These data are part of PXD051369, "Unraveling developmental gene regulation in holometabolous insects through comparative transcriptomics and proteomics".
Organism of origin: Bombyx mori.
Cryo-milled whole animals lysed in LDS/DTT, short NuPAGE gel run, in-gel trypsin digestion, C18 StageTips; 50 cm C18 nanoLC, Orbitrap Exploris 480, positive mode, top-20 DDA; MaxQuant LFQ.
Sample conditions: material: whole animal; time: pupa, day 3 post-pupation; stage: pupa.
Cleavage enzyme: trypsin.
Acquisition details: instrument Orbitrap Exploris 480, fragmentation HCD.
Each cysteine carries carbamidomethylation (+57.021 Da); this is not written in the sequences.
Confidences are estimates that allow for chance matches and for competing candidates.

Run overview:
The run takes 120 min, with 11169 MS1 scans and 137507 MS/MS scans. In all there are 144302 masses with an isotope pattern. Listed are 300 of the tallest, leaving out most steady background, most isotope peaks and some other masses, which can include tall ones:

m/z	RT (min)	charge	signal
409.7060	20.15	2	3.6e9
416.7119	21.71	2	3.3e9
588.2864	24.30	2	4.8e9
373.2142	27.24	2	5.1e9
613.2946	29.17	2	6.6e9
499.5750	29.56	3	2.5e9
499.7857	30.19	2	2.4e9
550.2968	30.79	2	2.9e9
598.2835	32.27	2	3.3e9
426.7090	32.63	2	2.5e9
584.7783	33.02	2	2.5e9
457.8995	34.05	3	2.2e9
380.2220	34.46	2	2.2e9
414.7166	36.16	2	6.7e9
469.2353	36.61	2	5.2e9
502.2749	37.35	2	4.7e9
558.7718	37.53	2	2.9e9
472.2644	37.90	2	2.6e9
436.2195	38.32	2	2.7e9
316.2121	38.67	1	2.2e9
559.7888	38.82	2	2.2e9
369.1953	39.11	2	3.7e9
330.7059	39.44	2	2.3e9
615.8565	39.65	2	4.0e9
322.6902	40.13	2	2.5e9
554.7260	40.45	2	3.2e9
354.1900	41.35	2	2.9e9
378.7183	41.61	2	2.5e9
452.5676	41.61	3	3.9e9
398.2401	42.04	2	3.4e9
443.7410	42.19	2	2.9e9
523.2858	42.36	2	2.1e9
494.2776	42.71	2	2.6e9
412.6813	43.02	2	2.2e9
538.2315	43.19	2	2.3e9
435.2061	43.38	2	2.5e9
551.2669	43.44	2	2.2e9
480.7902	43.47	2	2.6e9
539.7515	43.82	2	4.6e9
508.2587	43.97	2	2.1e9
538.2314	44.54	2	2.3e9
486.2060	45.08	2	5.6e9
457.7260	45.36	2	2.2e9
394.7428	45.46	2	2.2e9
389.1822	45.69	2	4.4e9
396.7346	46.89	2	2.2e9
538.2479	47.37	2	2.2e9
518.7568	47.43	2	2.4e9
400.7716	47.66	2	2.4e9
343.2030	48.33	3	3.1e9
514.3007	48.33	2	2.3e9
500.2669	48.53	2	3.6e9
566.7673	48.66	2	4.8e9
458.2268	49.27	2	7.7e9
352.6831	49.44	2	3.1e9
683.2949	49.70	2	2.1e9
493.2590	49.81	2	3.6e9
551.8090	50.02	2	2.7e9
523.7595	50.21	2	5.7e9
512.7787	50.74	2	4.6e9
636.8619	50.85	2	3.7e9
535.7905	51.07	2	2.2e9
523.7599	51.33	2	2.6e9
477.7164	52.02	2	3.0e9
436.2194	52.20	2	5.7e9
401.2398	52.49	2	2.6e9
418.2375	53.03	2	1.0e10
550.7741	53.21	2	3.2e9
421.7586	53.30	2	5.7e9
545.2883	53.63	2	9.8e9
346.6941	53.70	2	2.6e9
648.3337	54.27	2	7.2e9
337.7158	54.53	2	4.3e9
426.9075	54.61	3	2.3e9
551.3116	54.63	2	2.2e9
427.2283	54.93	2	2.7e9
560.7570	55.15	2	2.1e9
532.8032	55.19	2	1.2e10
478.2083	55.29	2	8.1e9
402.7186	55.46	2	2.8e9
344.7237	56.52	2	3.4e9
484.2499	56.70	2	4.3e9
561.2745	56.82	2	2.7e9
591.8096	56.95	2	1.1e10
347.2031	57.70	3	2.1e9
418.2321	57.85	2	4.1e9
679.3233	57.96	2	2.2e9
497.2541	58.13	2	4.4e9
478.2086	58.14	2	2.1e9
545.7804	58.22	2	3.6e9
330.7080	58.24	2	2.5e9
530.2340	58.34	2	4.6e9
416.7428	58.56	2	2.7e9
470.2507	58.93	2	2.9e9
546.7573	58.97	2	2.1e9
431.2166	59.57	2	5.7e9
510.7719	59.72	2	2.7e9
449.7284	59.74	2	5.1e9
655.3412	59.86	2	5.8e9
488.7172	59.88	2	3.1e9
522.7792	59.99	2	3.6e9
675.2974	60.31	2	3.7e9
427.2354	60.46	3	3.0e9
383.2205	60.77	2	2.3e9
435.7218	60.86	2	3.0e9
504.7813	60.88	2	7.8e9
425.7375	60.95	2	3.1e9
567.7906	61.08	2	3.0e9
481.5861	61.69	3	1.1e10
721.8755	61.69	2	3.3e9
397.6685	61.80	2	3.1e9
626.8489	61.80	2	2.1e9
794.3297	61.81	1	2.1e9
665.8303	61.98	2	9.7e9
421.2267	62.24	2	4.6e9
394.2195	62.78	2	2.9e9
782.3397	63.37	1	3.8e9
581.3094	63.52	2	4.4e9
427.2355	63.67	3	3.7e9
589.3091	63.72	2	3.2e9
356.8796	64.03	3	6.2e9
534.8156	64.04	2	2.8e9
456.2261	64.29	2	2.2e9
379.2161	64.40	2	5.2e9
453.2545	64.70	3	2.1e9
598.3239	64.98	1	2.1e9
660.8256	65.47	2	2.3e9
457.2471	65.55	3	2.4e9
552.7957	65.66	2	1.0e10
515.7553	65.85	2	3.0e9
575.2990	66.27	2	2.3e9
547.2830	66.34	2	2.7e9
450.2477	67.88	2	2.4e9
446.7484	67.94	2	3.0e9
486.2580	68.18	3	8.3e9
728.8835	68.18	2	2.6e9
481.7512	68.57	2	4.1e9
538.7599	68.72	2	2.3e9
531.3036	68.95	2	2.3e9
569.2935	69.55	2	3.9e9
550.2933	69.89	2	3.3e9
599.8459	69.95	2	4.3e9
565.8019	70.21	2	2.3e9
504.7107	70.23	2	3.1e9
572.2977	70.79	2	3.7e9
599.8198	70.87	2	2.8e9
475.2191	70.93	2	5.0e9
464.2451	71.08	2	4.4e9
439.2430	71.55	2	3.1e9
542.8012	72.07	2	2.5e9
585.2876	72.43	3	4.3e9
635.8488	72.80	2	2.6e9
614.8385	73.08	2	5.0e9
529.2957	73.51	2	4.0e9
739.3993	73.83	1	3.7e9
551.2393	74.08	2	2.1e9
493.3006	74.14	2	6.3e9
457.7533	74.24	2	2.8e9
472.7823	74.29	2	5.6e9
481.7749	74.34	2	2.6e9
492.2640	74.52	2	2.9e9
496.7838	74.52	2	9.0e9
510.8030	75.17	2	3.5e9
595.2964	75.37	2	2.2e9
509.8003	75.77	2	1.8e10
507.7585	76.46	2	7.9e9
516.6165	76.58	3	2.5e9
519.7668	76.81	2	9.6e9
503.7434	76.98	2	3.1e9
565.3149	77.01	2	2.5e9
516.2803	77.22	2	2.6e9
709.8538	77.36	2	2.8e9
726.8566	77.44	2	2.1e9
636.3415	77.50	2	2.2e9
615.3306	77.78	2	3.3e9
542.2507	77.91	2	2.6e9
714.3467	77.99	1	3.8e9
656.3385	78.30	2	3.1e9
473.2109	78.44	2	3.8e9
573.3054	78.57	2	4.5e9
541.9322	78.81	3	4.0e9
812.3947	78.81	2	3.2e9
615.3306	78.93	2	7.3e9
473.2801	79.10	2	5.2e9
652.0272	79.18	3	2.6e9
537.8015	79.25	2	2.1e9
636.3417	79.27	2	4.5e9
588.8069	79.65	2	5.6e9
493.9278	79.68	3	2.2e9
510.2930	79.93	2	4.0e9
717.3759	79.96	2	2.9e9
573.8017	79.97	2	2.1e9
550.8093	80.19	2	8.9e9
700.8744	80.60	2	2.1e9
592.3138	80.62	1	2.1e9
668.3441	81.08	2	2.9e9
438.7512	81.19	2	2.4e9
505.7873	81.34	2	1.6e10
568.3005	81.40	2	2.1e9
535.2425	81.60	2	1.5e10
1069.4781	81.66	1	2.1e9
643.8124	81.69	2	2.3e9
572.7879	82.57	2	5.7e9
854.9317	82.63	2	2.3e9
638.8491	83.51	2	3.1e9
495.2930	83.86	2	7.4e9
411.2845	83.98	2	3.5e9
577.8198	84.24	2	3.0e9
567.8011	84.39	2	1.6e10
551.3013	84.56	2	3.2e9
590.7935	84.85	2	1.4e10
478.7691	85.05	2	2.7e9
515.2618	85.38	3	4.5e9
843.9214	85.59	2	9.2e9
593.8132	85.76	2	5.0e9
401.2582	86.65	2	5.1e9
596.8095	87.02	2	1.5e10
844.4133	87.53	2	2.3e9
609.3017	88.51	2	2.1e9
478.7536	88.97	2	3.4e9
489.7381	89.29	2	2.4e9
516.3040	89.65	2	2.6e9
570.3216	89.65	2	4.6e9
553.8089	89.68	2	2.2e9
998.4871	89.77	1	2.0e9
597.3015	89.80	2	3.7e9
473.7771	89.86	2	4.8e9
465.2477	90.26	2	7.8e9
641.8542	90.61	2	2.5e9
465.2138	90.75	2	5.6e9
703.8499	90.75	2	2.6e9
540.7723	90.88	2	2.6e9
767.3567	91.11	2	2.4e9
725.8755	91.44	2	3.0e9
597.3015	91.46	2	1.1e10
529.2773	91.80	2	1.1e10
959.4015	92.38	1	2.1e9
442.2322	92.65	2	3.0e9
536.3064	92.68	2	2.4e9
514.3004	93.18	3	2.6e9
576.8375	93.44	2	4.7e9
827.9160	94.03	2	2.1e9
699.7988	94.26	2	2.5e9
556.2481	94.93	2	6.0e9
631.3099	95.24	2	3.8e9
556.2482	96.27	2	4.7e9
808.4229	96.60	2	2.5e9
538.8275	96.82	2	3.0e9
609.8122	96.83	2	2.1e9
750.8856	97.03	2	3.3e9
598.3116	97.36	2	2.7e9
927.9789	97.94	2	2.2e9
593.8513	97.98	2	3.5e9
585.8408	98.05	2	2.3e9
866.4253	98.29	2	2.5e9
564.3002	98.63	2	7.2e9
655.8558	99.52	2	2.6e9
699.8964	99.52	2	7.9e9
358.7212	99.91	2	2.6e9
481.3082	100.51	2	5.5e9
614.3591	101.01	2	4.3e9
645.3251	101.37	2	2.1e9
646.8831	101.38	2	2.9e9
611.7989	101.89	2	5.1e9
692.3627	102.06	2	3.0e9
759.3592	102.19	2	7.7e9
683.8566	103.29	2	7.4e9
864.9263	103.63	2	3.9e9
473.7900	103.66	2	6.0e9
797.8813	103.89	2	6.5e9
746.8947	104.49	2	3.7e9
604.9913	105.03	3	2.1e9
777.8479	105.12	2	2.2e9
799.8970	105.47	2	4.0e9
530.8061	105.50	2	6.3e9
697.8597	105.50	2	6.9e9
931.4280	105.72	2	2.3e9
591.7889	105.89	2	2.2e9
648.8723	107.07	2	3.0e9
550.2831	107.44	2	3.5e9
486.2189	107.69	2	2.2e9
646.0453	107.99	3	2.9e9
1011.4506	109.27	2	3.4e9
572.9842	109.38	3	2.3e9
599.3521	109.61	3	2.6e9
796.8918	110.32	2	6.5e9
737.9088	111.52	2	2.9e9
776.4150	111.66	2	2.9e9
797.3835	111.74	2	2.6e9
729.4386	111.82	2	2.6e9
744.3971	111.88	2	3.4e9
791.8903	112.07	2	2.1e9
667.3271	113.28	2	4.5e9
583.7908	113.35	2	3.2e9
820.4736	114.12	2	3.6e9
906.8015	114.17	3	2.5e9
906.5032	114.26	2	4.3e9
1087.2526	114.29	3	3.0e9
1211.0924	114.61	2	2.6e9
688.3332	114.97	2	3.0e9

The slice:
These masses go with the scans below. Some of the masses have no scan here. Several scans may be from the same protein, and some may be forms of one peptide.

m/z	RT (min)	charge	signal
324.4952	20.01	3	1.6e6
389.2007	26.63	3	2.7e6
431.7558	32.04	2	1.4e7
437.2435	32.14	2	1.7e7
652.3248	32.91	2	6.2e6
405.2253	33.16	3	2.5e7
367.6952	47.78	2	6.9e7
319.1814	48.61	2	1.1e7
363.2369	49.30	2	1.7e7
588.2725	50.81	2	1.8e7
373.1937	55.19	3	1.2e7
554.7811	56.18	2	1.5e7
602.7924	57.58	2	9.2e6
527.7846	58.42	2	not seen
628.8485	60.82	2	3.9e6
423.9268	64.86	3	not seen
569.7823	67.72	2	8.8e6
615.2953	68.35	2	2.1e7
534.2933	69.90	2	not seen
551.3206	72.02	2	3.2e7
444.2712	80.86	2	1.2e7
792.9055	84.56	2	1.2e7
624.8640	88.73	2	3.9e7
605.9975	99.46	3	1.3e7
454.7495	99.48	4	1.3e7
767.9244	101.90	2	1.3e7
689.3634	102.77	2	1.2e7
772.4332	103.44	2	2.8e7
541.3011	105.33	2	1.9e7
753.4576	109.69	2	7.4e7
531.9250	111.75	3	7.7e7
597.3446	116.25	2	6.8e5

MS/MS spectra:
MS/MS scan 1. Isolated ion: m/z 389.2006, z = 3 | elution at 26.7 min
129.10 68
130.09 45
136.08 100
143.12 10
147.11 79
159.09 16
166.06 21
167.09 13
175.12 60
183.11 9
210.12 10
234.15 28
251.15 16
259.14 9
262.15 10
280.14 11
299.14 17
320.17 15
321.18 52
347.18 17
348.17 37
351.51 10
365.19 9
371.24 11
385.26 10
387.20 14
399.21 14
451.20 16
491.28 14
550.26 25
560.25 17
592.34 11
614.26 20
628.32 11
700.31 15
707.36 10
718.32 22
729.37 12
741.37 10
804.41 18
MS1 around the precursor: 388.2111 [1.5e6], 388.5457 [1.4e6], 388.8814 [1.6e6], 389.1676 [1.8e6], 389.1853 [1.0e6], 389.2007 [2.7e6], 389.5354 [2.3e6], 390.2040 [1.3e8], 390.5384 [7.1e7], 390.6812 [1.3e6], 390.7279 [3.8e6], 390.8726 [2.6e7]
Ion assignments:
175.12: y1
159.09: W immonium
251.15: b2
399.21: y3
729.37: y6
628.32: y5
351.51: y8 3+
262.15: y2
Suggested sequence: IHWTTQHSR [confident]

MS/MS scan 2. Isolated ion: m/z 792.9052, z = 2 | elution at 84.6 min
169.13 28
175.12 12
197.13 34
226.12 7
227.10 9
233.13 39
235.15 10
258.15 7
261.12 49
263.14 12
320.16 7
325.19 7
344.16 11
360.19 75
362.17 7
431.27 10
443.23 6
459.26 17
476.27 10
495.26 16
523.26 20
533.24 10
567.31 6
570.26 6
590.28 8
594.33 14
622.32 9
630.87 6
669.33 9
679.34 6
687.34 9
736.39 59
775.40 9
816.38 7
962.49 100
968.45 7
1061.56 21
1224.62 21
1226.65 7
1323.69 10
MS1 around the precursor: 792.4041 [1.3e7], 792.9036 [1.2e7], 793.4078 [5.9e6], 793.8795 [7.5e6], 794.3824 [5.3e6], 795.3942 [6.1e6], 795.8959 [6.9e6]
Ion assignments:
962.49: y8
360.19: b3
736.39: y6
261.12: b2
233.13: a2
197.13: int PV
169.13: int PV-CO
1061.56: y9
1224.62: y10
523.26: b4
459.26: int PVYV
495.26: a4
594.33: a5
263.14: int VY
1323.69: y11
476.27: y4
235.15: int VY-CO
227.10: int PE
687.34: int PEPYTV
622.32: b5
258.15: y2-H2O
Suggested sequence: YPVYVPEPYTVEK with an M+1 precursor [confident]

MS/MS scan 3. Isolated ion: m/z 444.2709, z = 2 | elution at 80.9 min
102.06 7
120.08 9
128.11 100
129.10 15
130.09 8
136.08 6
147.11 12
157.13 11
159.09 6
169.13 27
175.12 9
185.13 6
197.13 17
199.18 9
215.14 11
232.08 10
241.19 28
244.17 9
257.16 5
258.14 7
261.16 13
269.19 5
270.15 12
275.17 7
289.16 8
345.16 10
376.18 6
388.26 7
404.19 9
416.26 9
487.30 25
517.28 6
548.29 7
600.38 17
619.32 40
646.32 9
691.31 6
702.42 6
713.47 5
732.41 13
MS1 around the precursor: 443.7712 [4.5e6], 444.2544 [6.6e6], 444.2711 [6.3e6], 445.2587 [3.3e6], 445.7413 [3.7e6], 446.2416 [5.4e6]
Ion assignments:
487.30: y5
600.38: y6
270.15: b3-H2O
175.12: y1
416.26: y4
713.47: y7
Suggested sequence: SSLLAALGR [probable]

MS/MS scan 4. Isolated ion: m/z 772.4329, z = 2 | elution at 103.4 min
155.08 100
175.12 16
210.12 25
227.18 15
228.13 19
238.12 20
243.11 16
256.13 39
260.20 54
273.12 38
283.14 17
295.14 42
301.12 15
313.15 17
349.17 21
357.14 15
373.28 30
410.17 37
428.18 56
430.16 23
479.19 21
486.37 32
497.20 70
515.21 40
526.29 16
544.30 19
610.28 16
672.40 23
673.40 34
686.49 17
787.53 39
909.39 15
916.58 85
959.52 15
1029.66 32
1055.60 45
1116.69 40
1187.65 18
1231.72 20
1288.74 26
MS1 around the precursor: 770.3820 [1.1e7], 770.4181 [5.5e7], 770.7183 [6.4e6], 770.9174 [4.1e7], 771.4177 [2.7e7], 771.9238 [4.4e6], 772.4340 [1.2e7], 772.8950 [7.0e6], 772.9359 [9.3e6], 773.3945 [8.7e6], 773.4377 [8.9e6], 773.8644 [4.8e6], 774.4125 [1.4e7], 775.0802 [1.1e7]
Ion assignments: none
Suggested sequence: no peptide assigned

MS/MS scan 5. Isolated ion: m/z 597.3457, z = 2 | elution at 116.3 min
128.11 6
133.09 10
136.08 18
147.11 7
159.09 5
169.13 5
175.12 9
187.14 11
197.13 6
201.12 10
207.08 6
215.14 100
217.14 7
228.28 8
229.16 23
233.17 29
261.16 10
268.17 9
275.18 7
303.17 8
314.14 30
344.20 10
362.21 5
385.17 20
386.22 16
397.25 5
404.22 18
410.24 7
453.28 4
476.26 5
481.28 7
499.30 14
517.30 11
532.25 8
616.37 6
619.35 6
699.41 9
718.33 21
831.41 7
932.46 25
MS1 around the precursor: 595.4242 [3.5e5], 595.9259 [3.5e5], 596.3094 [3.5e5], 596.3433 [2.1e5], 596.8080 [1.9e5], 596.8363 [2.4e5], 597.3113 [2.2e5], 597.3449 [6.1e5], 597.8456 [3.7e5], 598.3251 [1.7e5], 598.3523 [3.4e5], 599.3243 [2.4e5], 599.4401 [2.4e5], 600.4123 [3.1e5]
Ion assignments: none
Suggested sequence: no peptide assigned
Several fragments fit a peptide of similar m/z: FITLWENNR, 2+, precursor 596.81. Ions: y1 175.12, b2 261.16, b3 362.21, y4 532.25, y5 718.33, y6 831.41, y7 932.46

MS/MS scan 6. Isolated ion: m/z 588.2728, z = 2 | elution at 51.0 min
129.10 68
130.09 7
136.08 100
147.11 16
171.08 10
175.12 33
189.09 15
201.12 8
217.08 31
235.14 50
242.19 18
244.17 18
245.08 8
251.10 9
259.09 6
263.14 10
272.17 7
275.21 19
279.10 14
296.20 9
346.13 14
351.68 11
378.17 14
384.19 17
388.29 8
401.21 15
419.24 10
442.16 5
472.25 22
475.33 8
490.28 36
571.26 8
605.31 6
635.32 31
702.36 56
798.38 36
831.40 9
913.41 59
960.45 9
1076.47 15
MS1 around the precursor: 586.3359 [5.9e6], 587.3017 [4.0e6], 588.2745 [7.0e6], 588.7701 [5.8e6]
Ion assignments:
136.08: Y immonium
913.41: y7
235.14: a2
798.38: y6
175.12: y1
635.32: y5
472.25: y4
384.19: y3-NH3
401.21: y3
1076.47: y8
378.17: b3
279.10: int YD
263.14: b2
251.10: int YD-CO
442.16: int YDY
Suggested sequence: VYDYYAPER [confident]
Apparently also in the isolation window: TDEEPDAPFR, 2+, precursor 588.76. Ions: b2 217.08, b3 346.13, y3 419.24, y4 490.28, y5 605.31, y6 702.36, y7 831.40

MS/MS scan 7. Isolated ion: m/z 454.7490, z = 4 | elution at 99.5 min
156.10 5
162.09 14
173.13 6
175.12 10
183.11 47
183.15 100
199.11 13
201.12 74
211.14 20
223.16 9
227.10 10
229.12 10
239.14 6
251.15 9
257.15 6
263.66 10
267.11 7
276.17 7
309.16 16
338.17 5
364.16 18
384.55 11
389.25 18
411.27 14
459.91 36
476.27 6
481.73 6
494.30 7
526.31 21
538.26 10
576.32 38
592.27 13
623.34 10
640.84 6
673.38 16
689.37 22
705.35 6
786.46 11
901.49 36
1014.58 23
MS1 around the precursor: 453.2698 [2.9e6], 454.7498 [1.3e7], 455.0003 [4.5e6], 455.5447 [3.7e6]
Ion assignments:
183.15: int PI-CO
201.12: a2
576.32: y9 2+
901.49: y7
459.91: y11 3+
1014.58: y8
689.37: y11 2+
526.31: y4
211.14: int PI
389.25: y3
364.16: int PEH
673.38: y5
592.27: int PEHID
199.11: int PE-CO
384.55: y9 3+
786.46: y6
175.12: y1
227.10: int PE
263.66: y4 2+
229.12: b2
223.16: int HI-CO
251.15: int HI
276.17: y2
267.11: int EH
705.35: int PEHIDI
640.84: y10 2+
Suggested sequence: EVPIPEHIDIFHLTR [confident]

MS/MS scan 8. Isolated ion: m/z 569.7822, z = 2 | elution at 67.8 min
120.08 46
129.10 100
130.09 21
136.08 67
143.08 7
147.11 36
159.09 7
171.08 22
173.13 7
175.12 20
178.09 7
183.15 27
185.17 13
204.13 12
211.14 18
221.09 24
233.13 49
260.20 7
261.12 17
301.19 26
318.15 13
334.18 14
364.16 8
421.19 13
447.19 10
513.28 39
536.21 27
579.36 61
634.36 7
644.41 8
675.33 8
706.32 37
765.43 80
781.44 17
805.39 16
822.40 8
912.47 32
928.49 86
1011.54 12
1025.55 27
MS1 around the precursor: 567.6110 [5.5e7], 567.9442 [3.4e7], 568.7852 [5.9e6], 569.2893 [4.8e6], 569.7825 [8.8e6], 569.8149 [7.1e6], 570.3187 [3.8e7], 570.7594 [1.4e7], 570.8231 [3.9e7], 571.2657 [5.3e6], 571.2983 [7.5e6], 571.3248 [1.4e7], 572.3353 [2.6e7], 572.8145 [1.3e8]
Ion assignments:
129.10: y1-H2O
136.08: Y immonium
706.32: y7
147.11: y1
536.21: y5
221.09: b2
130.09: y1-NH3
805.39: y8
334.18: b3
421.19: y4
204.13: y2
364.16: y3
Suggested sequence: YGLVGLN(deam)GCGK [confident]

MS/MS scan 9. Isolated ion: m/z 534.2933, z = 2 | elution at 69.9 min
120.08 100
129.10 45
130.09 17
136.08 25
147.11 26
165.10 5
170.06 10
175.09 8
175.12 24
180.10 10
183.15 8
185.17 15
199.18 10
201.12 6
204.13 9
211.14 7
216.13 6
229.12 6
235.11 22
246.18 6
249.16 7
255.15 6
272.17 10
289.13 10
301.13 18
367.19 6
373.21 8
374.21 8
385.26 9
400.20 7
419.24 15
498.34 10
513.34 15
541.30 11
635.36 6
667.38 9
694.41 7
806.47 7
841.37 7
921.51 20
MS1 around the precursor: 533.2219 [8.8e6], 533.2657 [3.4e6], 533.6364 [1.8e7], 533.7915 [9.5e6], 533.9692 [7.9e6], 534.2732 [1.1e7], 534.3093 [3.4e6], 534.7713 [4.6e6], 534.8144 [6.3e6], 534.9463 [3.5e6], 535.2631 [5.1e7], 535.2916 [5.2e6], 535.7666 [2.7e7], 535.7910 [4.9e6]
Ion assignments:
120.08: F immonium
129.10: y1-H2O
147.11: y1
136.08: Y immonium
301.13: b2
130.09: y1-NH3
667.38: y5
400.20: b3
Suggested sequence: YHVPIYFK with an M+1 precursor [unlikely]

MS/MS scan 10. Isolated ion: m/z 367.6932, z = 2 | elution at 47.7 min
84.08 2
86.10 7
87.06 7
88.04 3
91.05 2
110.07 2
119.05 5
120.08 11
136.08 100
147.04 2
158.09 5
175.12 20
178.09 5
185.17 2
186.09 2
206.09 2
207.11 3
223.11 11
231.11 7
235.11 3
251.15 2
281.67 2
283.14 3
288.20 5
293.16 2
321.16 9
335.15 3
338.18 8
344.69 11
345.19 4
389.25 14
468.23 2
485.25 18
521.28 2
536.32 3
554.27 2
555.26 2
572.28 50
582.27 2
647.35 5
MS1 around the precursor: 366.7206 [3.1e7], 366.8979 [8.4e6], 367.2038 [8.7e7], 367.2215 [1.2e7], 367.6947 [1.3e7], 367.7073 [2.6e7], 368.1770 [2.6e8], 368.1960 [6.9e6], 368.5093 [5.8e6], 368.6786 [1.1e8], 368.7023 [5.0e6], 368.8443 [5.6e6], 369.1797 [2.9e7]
Ion assignments:
175.12: y1
389.25: y3
87.06: N immonium
86.10: L/I immonium
231.11: a3
288.20: y2
647.35: y6
158.09: y1-NH3
Suggested sequence: SNGSTLR [likely]

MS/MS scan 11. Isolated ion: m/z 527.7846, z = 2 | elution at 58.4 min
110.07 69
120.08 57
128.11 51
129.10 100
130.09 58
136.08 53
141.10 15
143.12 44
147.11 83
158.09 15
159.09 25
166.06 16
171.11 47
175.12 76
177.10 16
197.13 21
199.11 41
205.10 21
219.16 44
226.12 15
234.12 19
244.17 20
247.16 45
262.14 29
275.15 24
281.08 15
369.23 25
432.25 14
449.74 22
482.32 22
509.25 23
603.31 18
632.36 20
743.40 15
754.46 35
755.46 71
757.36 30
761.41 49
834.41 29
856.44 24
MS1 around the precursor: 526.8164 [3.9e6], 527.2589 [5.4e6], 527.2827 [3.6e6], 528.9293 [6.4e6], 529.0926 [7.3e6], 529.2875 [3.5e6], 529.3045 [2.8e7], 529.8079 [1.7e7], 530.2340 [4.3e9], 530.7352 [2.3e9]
Ion assignments: none
Suggested sequence: no confident match

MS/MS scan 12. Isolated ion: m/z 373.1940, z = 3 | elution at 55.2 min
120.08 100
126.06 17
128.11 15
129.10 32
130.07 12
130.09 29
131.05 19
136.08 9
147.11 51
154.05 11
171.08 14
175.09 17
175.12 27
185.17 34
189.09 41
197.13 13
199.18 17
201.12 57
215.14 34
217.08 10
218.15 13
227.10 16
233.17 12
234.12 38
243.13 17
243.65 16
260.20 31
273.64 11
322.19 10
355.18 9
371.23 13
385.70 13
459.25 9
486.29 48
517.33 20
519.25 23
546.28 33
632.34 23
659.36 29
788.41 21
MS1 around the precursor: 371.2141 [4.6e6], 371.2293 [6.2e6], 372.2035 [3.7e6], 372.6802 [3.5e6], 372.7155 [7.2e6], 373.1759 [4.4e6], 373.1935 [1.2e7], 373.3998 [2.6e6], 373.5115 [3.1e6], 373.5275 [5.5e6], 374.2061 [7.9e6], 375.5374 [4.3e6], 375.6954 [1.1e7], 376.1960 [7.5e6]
Ion assignments:
120.08: F immonium
189.09: a2
546.28: y4
659.36: y5
175.12: y1
788.41: y6
385.70: y6-H2O 2+
273.64: y4 2+
217.08: b2
322.19: y2
459.25: y3
Suggested sequence: SELELSHFR [confident]

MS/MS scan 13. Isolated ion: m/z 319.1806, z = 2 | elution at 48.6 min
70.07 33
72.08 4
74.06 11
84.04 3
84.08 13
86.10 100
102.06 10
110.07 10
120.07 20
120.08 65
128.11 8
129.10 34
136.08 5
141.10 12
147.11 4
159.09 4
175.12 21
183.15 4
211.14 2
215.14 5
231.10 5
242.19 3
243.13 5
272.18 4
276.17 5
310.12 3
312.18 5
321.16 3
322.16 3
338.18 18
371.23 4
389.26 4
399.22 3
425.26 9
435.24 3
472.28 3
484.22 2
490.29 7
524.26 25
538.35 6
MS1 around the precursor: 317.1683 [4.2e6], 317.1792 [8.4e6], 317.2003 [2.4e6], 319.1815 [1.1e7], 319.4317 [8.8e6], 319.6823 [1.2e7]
Ion assignments: none
Suggested sequence: no peptide assigned

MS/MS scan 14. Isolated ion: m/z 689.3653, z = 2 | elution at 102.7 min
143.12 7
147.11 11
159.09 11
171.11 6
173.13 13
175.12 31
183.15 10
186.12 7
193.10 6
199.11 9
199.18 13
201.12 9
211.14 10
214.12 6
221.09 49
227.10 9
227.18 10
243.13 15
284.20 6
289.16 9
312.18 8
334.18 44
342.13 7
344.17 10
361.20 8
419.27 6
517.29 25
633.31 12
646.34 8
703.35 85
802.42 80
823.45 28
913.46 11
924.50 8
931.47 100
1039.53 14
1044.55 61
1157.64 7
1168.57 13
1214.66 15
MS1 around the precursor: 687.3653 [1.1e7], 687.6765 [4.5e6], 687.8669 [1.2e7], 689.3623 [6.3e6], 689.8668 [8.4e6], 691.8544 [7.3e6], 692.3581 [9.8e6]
Ion assignments:
931.47: y8
703.35: y6
802.42: y7
1044.55: y9
221.09: b2
334.18: b3
175.12: y1
517.29: y4
243.13: int LE
1214.66: y11
199.18: int LL-CO
159.09: W immonium
913.46: y8-H2O
227.18: int LL
344.17: y2-NH3
646.34: y5
361.20: y2
143.12: int GL-CO
1157.64: y10
171.11: int GL
284.20: int GLL
193.10: a2
Suggested sequence: YGLLEVGEGVWR [confident]

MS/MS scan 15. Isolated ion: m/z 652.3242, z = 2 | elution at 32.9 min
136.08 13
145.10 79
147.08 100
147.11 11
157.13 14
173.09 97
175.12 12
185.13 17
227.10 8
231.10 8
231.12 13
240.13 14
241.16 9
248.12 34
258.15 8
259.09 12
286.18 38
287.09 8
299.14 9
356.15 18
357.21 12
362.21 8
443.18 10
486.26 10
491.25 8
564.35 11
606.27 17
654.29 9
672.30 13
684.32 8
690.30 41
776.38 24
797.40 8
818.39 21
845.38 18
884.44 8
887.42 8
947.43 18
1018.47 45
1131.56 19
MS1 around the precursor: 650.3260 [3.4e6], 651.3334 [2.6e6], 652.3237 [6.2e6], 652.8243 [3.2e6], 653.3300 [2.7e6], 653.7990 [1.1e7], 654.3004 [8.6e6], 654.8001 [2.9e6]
Ion assignments:
147.08: y1
173.09: b2
145.10: a2
1018.47: y9
690.30: y6
286.18: b3
248.12: y2
818.39: y7
1131.56: y10
356.15: int PEE
947.43: y8
185.13: int AL
157.13: int AL-CO
240.13: int EK-H2O
357.21: b4
259.09: int EE
486.26: b5
443.18: int PEES
227.10: int PE
231.10: y2-NH3
258.15: int EK
Suggested sequence: TALAEKPEESTQ [confident]

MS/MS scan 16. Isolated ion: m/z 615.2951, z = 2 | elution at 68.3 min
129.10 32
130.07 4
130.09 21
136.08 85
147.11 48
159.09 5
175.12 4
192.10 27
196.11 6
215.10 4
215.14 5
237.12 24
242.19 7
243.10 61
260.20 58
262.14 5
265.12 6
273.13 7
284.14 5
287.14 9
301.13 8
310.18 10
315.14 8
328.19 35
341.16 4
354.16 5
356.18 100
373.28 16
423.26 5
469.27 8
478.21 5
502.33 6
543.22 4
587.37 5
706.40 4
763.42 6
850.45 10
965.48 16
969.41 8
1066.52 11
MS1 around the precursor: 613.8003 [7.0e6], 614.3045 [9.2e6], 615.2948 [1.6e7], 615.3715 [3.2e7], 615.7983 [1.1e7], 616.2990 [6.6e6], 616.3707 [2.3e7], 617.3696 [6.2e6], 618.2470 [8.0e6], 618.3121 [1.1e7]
Ion assignments:
136.08: Y immonium
147.11: y1
129.10: y1-H2O
237.12: a2
130.09: y1-NH3
965.48: y8
1066.52: y9
310.18: y2
850.45: y7
763.42: y6
265.12: b2
423.26: y3
159.09: W immonium
706.40: y5
341.16: int GPW
Suggested sequence: YTDSGPWIYK [confident]

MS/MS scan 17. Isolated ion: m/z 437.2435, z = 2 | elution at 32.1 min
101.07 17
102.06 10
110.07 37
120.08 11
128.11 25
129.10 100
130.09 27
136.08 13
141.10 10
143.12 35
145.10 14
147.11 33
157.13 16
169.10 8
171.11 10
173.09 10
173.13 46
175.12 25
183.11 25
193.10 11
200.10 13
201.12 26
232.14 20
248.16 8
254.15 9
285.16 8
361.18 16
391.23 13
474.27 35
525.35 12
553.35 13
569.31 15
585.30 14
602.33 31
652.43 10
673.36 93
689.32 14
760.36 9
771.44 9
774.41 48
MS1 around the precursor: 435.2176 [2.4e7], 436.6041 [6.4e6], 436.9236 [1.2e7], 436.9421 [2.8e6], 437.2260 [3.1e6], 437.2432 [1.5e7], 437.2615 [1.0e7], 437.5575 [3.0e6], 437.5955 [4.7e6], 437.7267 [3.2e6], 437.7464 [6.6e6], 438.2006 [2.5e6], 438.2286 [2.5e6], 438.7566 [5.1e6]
Ion assignments:
673.36: y6
774.41: y7
173.13: a2
474.27: y4
602.33: y5
201.12: b2
183.11: b2-H2O
175.12: y1
232.14: y2
101.07: Q immonium
361.18: y3
585.30: y5-NH3
145.10: int TA-CO
200.10: int AQ
102.06: E immonium
173.09: int TA
254.15: b3-H2O
Suggested sequence: VTAQLEGR [confident]

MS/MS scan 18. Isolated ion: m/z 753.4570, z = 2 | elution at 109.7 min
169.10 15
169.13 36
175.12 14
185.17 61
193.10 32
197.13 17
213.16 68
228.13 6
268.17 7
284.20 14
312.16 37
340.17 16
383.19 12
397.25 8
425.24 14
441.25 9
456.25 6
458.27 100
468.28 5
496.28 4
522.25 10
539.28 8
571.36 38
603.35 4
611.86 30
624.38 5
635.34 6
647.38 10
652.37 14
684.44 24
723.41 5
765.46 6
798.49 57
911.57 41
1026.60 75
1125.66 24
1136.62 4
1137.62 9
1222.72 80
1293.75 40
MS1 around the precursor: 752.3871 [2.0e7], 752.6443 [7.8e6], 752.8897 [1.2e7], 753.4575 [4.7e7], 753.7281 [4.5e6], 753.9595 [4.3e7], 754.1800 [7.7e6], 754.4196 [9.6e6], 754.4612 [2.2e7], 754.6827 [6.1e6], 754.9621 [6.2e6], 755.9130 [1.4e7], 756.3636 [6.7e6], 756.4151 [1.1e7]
Ion assignments:
458.27: y4
1222.72: y11
1026.60: y9
213.16: b2
185.17: a2
798.49: y7
911.57: y8
1293.75: y12
571.36: y5
312.16: int PVD
169.13: int PV-CO
611.86: y11 2+
684.44: y6
1125.66: y10
197.13: int PV
169.10: int AP
425.24: int PVDL
284.20: b3
652.37: int PVDLNL
175.12: y1
383.19: int APVD
647.38: y12 2+
441.25: y4-NH3
539.28: int PVDLN
397.25: int IPSV
268.17: int VAP
456.25: int DLNL
228.13: int LN
603.35: y11-NH3 2+
Suggested sequence: IVAPVDLNLIPSVR [confident]

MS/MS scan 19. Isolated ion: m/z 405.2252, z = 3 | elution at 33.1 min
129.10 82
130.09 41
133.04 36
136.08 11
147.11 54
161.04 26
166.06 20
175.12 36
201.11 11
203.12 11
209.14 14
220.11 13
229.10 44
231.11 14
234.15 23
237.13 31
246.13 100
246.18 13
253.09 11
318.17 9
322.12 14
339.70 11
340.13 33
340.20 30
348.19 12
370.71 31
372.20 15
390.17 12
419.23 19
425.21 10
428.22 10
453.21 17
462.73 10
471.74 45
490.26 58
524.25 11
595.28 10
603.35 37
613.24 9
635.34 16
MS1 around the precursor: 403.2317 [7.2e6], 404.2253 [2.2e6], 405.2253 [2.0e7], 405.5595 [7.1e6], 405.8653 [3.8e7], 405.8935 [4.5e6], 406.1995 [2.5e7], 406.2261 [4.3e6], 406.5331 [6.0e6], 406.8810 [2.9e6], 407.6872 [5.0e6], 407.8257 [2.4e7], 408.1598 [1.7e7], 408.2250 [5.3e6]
Ion assignments:
129.10: y1-H2O
147.11: y1
130.09: y1-NH3
237.13: b2
635.34: y5
372.20: y9 3+
209.14: a2
246.18: y2
136.08: Y immonium
318.17: y5 2+
Suggested sequence: VHVDKPYEVK [probable]
Apparently also in the isolation window: CISDHLAANSK, 3+, precursor 405.86. Ions: y2 234.15, y3 348.19, y5 490.26, y6 603.35, b5 613.24

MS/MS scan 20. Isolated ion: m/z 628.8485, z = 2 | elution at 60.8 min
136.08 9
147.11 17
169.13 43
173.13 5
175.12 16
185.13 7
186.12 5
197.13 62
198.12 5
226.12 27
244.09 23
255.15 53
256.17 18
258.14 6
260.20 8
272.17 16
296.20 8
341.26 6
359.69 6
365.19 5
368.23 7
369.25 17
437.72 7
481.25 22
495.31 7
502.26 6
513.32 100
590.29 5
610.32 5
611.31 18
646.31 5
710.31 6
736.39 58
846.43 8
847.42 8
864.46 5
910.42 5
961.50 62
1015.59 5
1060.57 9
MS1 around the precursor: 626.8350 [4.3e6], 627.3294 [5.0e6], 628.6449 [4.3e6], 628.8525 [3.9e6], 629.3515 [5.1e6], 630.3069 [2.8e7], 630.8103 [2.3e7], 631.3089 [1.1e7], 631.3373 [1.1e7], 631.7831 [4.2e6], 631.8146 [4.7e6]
Ion assignments:
197.13: b2
961.50: y8
736.39: y6
169.13: a2
226.12: int PQ
481.25: y8 2+
147.11: y1
136.08: Y immonium
1060.57: y9
846.43: y7-H2O
847.42: y7-NH3
296.20: b3
258.14: y2-H2O
359.69: y6-H2O 2+
198.12: int PQ-CO
590.29: int PYTVE
Suggested sequence: VPVPQPYTVEK [confident]

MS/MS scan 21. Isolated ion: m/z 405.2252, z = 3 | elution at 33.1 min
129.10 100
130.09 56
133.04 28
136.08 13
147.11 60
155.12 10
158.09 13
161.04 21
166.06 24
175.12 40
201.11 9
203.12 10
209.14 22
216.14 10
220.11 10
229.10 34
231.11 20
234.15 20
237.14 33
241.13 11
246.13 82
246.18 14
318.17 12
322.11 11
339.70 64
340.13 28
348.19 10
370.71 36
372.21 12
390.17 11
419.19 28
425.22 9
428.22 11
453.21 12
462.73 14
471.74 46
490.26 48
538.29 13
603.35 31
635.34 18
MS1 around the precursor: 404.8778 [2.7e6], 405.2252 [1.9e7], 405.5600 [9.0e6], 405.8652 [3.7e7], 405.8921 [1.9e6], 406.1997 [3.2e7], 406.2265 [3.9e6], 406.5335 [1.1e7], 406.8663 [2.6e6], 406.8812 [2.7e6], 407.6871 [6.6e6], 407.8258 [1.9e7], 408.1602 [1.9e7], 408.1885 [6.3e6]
The same precursor as scan 19 and at about the same time. Recurring here: that scan's b2, y1, y2, y5, y5 2+ and y9 3+.
Ion assignments:
129.10: y1-H2O
147.11: y1
130.09: y1-NH3
237.14: b2
209.14: a2
635.34: y5
246.18: y2
136.08: Y immonium
538.29: y4
318.17: y5 2+
372.21: y9 3+
390.17: int PYE
Suggested sequence: VHVDKPYEVK [confident]

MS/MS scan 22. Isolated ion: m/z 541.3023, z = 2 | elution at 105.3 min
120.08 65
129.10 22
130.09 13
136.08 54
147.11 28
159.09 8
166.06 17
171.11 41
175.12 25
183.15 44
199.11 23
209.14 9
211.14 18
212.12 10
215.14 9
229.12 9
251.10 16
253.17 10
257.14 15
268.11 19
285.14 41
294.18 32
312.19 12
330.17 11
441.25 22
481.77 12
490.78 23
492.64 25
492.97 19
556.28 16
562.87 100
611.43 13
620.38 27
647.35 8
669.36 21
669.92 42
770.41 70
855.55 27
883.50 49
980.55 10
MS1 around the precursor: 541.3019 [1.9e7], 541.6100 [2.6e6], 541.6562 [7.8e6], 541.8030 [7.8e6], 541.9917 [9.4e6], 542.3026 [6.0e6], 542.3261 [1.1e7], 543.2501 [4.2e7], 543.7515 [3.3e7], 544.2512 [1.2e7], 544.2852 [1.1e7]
Ion assignments:
770.41: y6
120.08: F immonium
883.50: y7
183.15: int PL-CO
171.11: a2
294.18: y2
147.11: y1
490.78: y8 2+
199.11: b2
129.10: y1-H2O
441.25: y3
669.36: y5
211.14: int PL
556.28: y4
130.09: y1-NH3
312.19: b3
481.77: y8-H2O 2+
330.17: int TLD
980.55: y8
229.12: int LD
215.14: int LT
Suggested sequence: TPLTLDFFK [confident]

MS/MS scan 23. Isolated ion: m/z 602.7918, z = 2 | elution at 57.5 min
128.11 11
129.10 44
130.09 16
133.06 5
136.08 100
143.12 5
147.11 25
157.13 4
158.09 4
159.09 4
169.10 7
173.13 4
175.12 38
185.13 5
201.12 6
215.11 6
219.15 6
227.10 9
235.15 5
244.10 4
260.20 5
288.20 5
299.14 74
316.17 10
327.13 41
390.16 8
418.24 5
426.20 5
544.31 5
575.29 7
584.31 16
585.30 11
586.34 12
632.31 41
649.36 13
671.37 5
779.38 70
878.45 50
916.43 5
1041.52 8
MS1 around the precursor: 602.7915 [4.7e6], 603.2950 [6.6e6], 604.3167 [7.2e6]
Ion assignments:
136.08: Y immonium
299.14: a2
779.38: y7
878.45: y8
632.31: y6
327.13: b2
175.12: y1
1041.52: y9
575.29: y5
426.20: b3
158.09: y1-NH3
Suggested sequence: YYVFGSNQAR [confident]

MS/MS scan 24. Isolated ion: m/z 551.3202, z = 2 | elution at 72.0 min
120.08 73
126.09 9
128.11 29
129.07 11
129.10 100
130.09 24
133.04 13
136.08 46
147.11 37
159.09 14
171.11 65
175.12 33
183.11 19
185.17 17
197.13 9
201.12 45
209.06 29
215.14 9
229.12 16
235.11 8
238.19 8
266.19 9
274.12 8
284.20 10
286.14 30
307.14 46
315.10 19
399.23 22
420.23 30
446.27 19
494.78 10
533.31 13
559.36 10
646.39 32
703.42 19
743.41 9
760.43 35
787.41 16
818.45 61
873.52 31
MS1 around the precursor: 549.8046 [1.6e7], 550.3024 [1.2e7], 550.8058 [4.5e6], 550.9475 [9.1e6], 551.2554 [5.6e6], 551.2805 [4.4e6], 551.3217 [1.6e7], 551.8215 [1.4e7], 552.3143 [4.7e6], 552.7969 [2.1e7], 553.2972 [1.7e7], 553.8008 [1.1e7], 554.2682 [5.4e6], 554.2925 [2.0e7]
Ion assignments:
201.12: a2
760.43: y7
175.12: y1
646.39: y6
873.52: y8
446.27: y4
229.12: b2
559.36: y5
743.41: y7-NH3
Suggested sequence: EVLNSITGIR [confident]

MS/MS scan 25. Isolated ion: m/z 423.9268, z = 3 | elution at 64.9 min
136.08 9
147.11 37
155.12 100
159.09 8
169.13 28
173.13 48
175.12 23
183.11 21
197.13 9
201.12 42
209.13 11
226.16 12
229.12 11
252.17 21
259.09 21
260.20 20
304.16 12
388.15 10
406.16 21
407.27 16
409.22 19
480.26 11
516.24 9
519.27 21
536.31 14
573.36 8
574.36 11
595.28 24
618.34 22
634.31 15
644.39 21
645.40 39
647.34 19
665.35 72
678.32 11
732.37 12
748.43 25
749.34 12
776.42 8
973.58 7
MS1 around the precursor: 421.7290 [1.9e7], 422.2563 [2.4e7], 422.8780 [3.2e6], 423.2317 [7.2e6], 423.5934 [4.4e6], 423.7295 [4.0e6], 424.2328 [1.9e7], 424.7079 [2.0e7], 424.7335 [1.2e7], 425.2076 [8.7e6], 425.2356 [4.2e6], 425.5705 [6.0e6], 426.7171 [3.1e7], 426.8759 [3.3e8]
Ion assignments:
147.11: y1
169.13: a2
748.43: y6
252.17: b5-H2O 2+
260.20: y2
136.08: Y immonium
197.13: b2
973.58: y8
Suggested sequence: VPVPKPYEVIK with an M+1 precursor [confident]

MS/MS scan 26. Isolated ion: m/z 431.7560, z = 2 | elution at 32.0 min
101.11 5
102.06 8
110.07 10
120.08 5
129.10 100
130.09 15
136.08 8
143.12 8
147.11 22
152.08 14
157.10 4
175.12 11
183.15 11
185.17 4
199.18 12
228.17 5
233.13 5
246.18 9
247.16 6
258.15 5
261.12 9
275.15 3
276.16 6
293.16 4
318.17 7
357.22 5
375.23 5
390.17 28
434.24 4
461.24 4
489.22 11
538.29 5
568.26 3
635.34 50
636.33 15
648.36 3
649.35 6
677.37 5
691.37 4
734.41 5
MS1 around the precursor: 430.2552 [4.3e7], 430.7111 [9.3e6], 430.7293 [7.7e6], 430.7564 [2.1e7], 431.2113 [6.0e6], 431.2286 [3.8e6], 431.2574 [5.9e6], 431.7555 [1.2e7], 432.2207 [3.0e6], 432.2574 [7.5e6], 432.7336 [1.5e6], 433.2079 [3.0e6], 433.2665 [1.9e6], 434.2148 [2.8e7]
Ion assignments:
129.10: y1-H2O
635.34: y5
390.17: int PYE
147.11: y1
130.09: y1-NH3
246.18: y2
136.08: Y immonium
102.06: E immonium
318.17: y5 2+
538.29: y4
228.17: b2
734.41: y6
375.23: y3
101.11: a1
357.22: y3-H2O
Suggested sequence: KVPYEVK [confident]

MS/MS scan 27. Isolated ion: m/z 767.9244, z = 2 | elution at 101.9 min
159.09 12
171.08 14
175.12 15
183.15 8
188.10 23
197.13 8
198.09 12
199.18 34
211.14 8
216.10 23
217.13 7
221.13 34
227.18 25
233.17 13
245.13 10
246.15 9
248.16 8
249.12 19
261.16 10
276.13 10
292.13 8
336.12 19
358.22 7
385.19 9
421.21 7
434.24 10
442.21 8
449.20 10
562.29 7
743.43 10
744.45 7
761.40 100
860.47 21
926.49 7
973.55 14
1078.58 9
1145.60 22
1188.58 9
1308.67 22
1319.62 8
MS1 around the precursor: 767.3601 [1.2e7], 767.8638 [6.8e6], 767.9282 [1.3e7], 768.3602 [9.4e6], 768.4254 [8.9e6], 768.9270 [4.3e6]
Ion assignments:
761.40: y7
199.18: a2
227.18: b2
1145.60: y11
1308.67: y12
860.47: y8
336.12: int YGD
175.12: y1
973.55: y9
449.20: int LYGD
197.13: int VP
562.29: b5
Suggested sequence: LLYGDLVPSTGMIR [probable]

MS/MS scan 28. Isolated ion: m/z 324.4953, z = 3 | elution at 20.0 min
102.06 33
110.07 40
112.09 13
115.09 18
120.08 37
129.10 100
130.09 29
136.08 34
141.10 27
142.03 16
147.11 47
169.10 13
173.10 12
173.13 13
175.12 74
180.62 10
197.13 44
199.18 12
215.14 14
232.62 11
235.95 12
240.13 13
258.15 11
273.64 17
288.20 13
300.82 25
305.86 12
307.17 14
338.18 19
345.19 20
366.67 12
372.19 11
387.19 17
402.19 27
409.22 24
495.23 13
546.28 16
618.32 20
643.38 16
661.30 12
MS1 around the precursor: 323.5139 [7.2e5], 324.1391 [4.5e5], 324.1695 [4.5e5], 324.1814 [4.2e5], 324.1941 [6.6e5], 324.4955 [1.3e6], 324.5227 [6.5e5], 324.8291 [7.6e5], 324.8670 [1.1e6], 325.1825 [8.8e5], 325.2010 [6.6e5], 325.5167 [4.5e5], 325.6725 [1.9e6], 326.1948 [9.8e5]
Ion assignments:
175.12: y1
110.07: H immonium
136.08: Y immonium
141.10: a2
402.19: y7 2+
300.82: y8 3+
409.22: y3
338.18: y2
273.64: y4 2+
546.28: y4
112.09: R-NH3 immonium
169.10: b2
240.13: b3
366.67: y6 2+
661.30: y5
Suggested sequence: APAADHAYR [confident]

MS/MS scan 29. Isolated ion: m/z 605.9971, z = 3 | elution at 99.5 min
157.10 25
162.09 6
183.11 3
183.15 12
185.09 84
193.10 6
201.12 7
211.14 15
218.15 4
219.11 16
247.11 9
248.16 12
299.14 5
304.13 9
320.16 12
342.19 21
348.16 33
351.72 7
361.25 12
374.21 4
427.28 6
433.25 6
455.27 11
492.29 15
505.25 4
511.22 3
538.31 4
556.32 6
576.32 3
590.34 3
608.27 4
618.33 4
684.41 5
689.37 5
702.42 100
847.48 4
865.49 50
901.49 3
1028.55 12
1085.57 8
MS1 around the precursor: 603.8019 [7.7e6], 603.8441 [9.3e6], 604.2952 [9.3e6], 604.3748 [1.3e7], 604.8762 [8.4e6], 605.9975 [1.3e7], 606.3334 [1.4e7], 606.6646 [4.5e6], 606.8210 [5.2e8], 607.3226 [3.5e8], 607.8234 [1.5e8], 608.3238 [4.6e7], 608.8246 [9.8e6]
The same neutral mass as scan 7, in a different charge state and at about the same time. The peaks in common include scan 7's y7, y9 2+ and y11 2+.
Ion assignments:
201.12: a2
689.37: y11 2+
901.49: y7
576.32: y9 2+
Suggested sequence: EVPIPEHIDIFHLTR [possible]

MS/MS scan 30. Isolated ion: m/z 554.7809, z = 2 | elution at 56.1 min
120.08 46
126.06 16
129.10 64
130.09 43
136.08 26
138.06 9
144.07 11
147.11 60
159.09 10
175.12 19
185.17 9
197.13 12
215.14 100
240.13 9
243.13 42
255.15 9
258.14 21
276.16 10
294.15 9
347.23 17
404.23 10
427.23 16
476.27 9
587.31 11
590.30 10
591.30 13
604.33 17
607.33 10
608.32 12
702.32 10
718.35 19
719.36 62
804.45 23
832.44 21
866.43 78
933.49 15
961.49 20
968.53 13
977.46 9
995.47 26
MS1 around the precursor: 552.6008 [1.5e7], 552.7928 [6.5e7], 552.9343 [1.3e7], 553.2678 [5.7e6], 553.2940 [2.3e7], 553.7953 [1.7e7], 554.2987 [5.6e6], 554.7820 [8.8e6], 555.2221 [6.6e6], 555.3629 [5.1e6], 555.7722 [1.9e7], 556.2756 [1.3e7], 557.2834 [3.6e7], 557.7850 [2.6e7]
Ion assignments:
215.14: a2
866.43: y7
129.10: y1-H2O
719.36: y6
147.11: y1
120.08: F immonium
130.09: y1-NH3
243.13: b2
995.47: y8
604.33: y5
347.23: y3
587.31: y5-NH3
977.46: y8-H2O
476.27: y4
Suggested sequence: LEFDQETVK [confident]

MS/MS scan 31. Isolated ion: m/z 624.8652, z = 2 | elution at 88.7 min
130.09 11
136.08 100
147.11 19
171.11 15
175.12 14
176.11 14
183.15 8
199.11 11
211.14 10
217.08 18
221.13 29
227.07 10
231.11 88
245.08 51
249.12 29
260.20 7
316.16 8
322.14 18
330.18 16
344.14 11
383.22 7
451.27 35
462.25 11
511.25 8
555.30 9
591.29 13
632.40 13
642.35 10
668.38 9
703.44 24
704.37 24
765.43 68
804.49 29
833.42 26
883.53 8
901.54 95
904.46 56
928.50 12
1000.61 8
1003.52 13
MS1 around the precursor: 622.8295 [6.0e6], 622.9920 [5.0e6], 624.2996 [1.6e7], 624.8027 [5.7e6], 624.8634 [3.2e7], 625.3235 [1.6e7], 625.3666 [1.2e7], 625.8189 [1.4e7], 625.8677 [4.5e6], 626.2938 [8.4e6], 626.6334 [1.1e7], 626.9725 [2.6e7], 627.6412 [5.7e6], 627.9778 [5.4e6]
Ion assignments:
901.54: y9
231.11: b2-H2O
451.27: y9 2+
804.49: y8
249.12: b2
221.13: a2
703.44: y7
147.11: y1
330.18: b3-H2O
171.11: int PT-CO
632.40: y6
130.09: y1-NH3
199.11: int PT
1000.61: y10
883.53: y9-H2O
260.20: y2
Suggested sequence: FTVPTAGTTLLK [confident]

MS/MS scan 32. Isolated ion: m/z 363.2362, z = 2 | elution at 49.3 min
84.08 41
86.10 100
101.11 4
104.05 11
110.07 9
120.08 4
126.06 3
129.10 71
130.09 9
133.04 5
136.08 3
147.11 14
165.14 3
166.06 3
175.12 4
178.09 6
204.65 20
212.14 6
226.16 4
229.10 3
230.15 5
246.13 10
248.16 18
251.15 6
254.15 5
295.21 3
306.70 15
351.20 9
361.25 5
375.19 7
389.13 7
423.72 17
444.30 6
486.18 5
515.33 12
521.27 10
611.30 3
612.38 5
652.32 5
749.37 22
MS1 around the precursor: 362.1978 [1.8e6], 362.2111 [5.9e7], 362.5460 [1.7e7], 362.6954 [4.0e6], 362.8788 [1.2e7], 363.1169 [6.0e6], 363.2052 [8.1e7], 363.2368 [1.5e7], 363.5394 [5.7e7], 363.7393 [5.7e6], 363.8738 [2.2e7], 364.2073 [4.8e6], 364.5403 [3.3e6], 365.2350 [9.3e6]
Ion assignments:
86.10: L/I immonium
306.70: y6 2+
515.33: y5
444.30: y4
612.38: y6
175.12: y1
Suggested sequence: LPAGVIR [likely]

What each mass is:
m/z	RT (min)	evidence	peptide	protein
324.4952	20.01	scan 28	APAADHAYR	CD109 antigen (A0A8R2M5Y3)
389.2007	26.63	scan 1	IHWTTQHSR	Arrestin C-terminal-like domain-containing protein (A0A8R2G7S1)
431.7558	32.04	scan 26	KVPYEVK	BmorCPG24
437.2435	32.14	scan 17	VTAQLEGR	CD109 antigen (A0A8R2M5Y3)
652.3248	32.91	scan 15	TALAEKPEESTQ	Nuclear pore complex protein Nup85 (A0A8R2AI27)
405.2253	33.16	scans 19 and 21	VHVDKPYEVK	BmorCPG24
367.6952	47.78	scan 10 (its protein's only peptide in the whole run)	SNGSTLR (uncertain)	PPM-type phosphatase domain-containing protein (A0A8R2C8K5), if the peptide is right (rests on one peptide)
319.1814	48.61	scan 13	unknown	-
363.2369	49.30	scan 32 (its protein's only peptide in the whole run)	LPAGVIR (uncertain)	Transcription elongation factor SPT4 (A0A8R2HRC6), if the peptide is right (rests on one peptide)
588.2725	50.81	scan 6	VYDYYAPER	CD109 antigen (A0A8R2M5Y3)
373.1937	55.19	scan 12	SELELSHFR	CD109 antigen (A0A8R2M5Y3)
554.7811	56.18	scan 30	LEFDQETVK	Arrestin C-terminal-like domain-containing protein (A0A8R2G7S1)
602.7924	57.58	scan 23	YYVFGSNQAR	CD109 antigen (A0A8R2M5Y3)
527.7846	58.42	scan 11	unknown	-
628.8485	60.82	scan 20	VPVPQPYTVEK	BmorCPG24
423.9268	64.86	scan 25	VPVPKPYEVIK with an M+1 precursor	BmorCPG24
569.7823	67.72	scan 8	YGLVGLN(deam)GCGK	ATP-binding cassette sub-family F member 2 (Q1HQD2)
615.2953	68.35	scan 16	YTDSGPWIYK	ATP-binding cassette sub-family F member 2 (Q1HQD2)
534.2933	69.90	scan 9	YHVPIYFK with an M+1 precursor (only a guess)	BmorCPG24, if the peptide is right
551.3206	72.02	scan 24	EVLNSITGIR	CD109 antigen (A0A8R2M5Y3)
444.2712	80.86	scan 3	SSLLAALGR	ATP-binding cassette sub-family F member 2 (Q1HQD2)
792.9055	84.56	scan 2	YPVYVPEPYTVEK with an M+1 precursor	BmorCPG24
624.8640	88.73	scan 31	FTVPTAGTTLLK	Arrestin C-terminal-like domain-containing protein (A0A8R2G7S1)
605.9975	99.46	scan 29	EVPIPEHIDIFHLTR (uncertain)	ATP-binding cassette sub-family F member 2 (Q1HQD2), if the peptide is right
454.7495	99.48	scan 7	EVPIPEHIDIFHLTR	ATP-binding cassette sub-family F member 2 (Q1HQD2)
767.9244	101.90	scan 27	LLYGDLVPSTGMIR	ATP-binding cassette sub-family F member 2 (Q1HQD2)
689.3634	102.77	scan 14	YGLLEVGEGVWR	Nuclear pore complex protein Nup85 (A0A8R2AI27)
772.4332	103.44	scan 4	unknown	-
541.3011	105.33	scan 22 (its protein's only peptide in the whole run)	TPLTLDFFK	Conserved oligomeric Golgi complex subunit 6 (A0A8R2ANM7) (rests on one peptide)
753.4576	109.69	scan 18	IVAPVDLNLIPSVR	Arrestin C-terminal-like domain-containing protein (A0A8R2G7S1)
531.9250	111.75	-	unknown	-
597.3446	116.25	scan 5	unknown	-

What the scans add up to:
- Scans 1, 18, 30 and 31: 4 peptides of Arrestin C-terminal-like domain-containing protein (A0A8R2G7S1). These scans cover residues 27-35, 50-58, 146-159 and 446-457 of its 527 residues.
- Scans 2, 19, 20, 21, 25 and 26: 5 peptides of Putative cuticle protein (BmorCPG24, C0H6F1). These scans cover residues 145-162, 174-186, 194-203 and 316-326 of its 390 residues. Scan 9 may belong here too.
- Scans 3, 7, 8, 16 and 27: 5 peptides of ATP-binding cassette sub-family F member 2 (732866, Q1HQD2). These scans cover residues 112-131, 133-147, 405-414 and 442-455 of its 622 residues. Scan 29 may belong here too.
- Scans 6, 12, 17, 23, 24 and 28: 6 peptides of CD109 antigen (A0A8R2M5Y3). These scans cover residues 607-614, 653-662, 943-951, 1176-1185, 1445-1453 and 1744-1752 of its 1815 residues.
- Scans 14 and 15: 2 peptides of Nuclear pore complex protein Nup85 (A0A8R2AI27). These scans cover residues 473-484 and 643-654 of its 654 residues.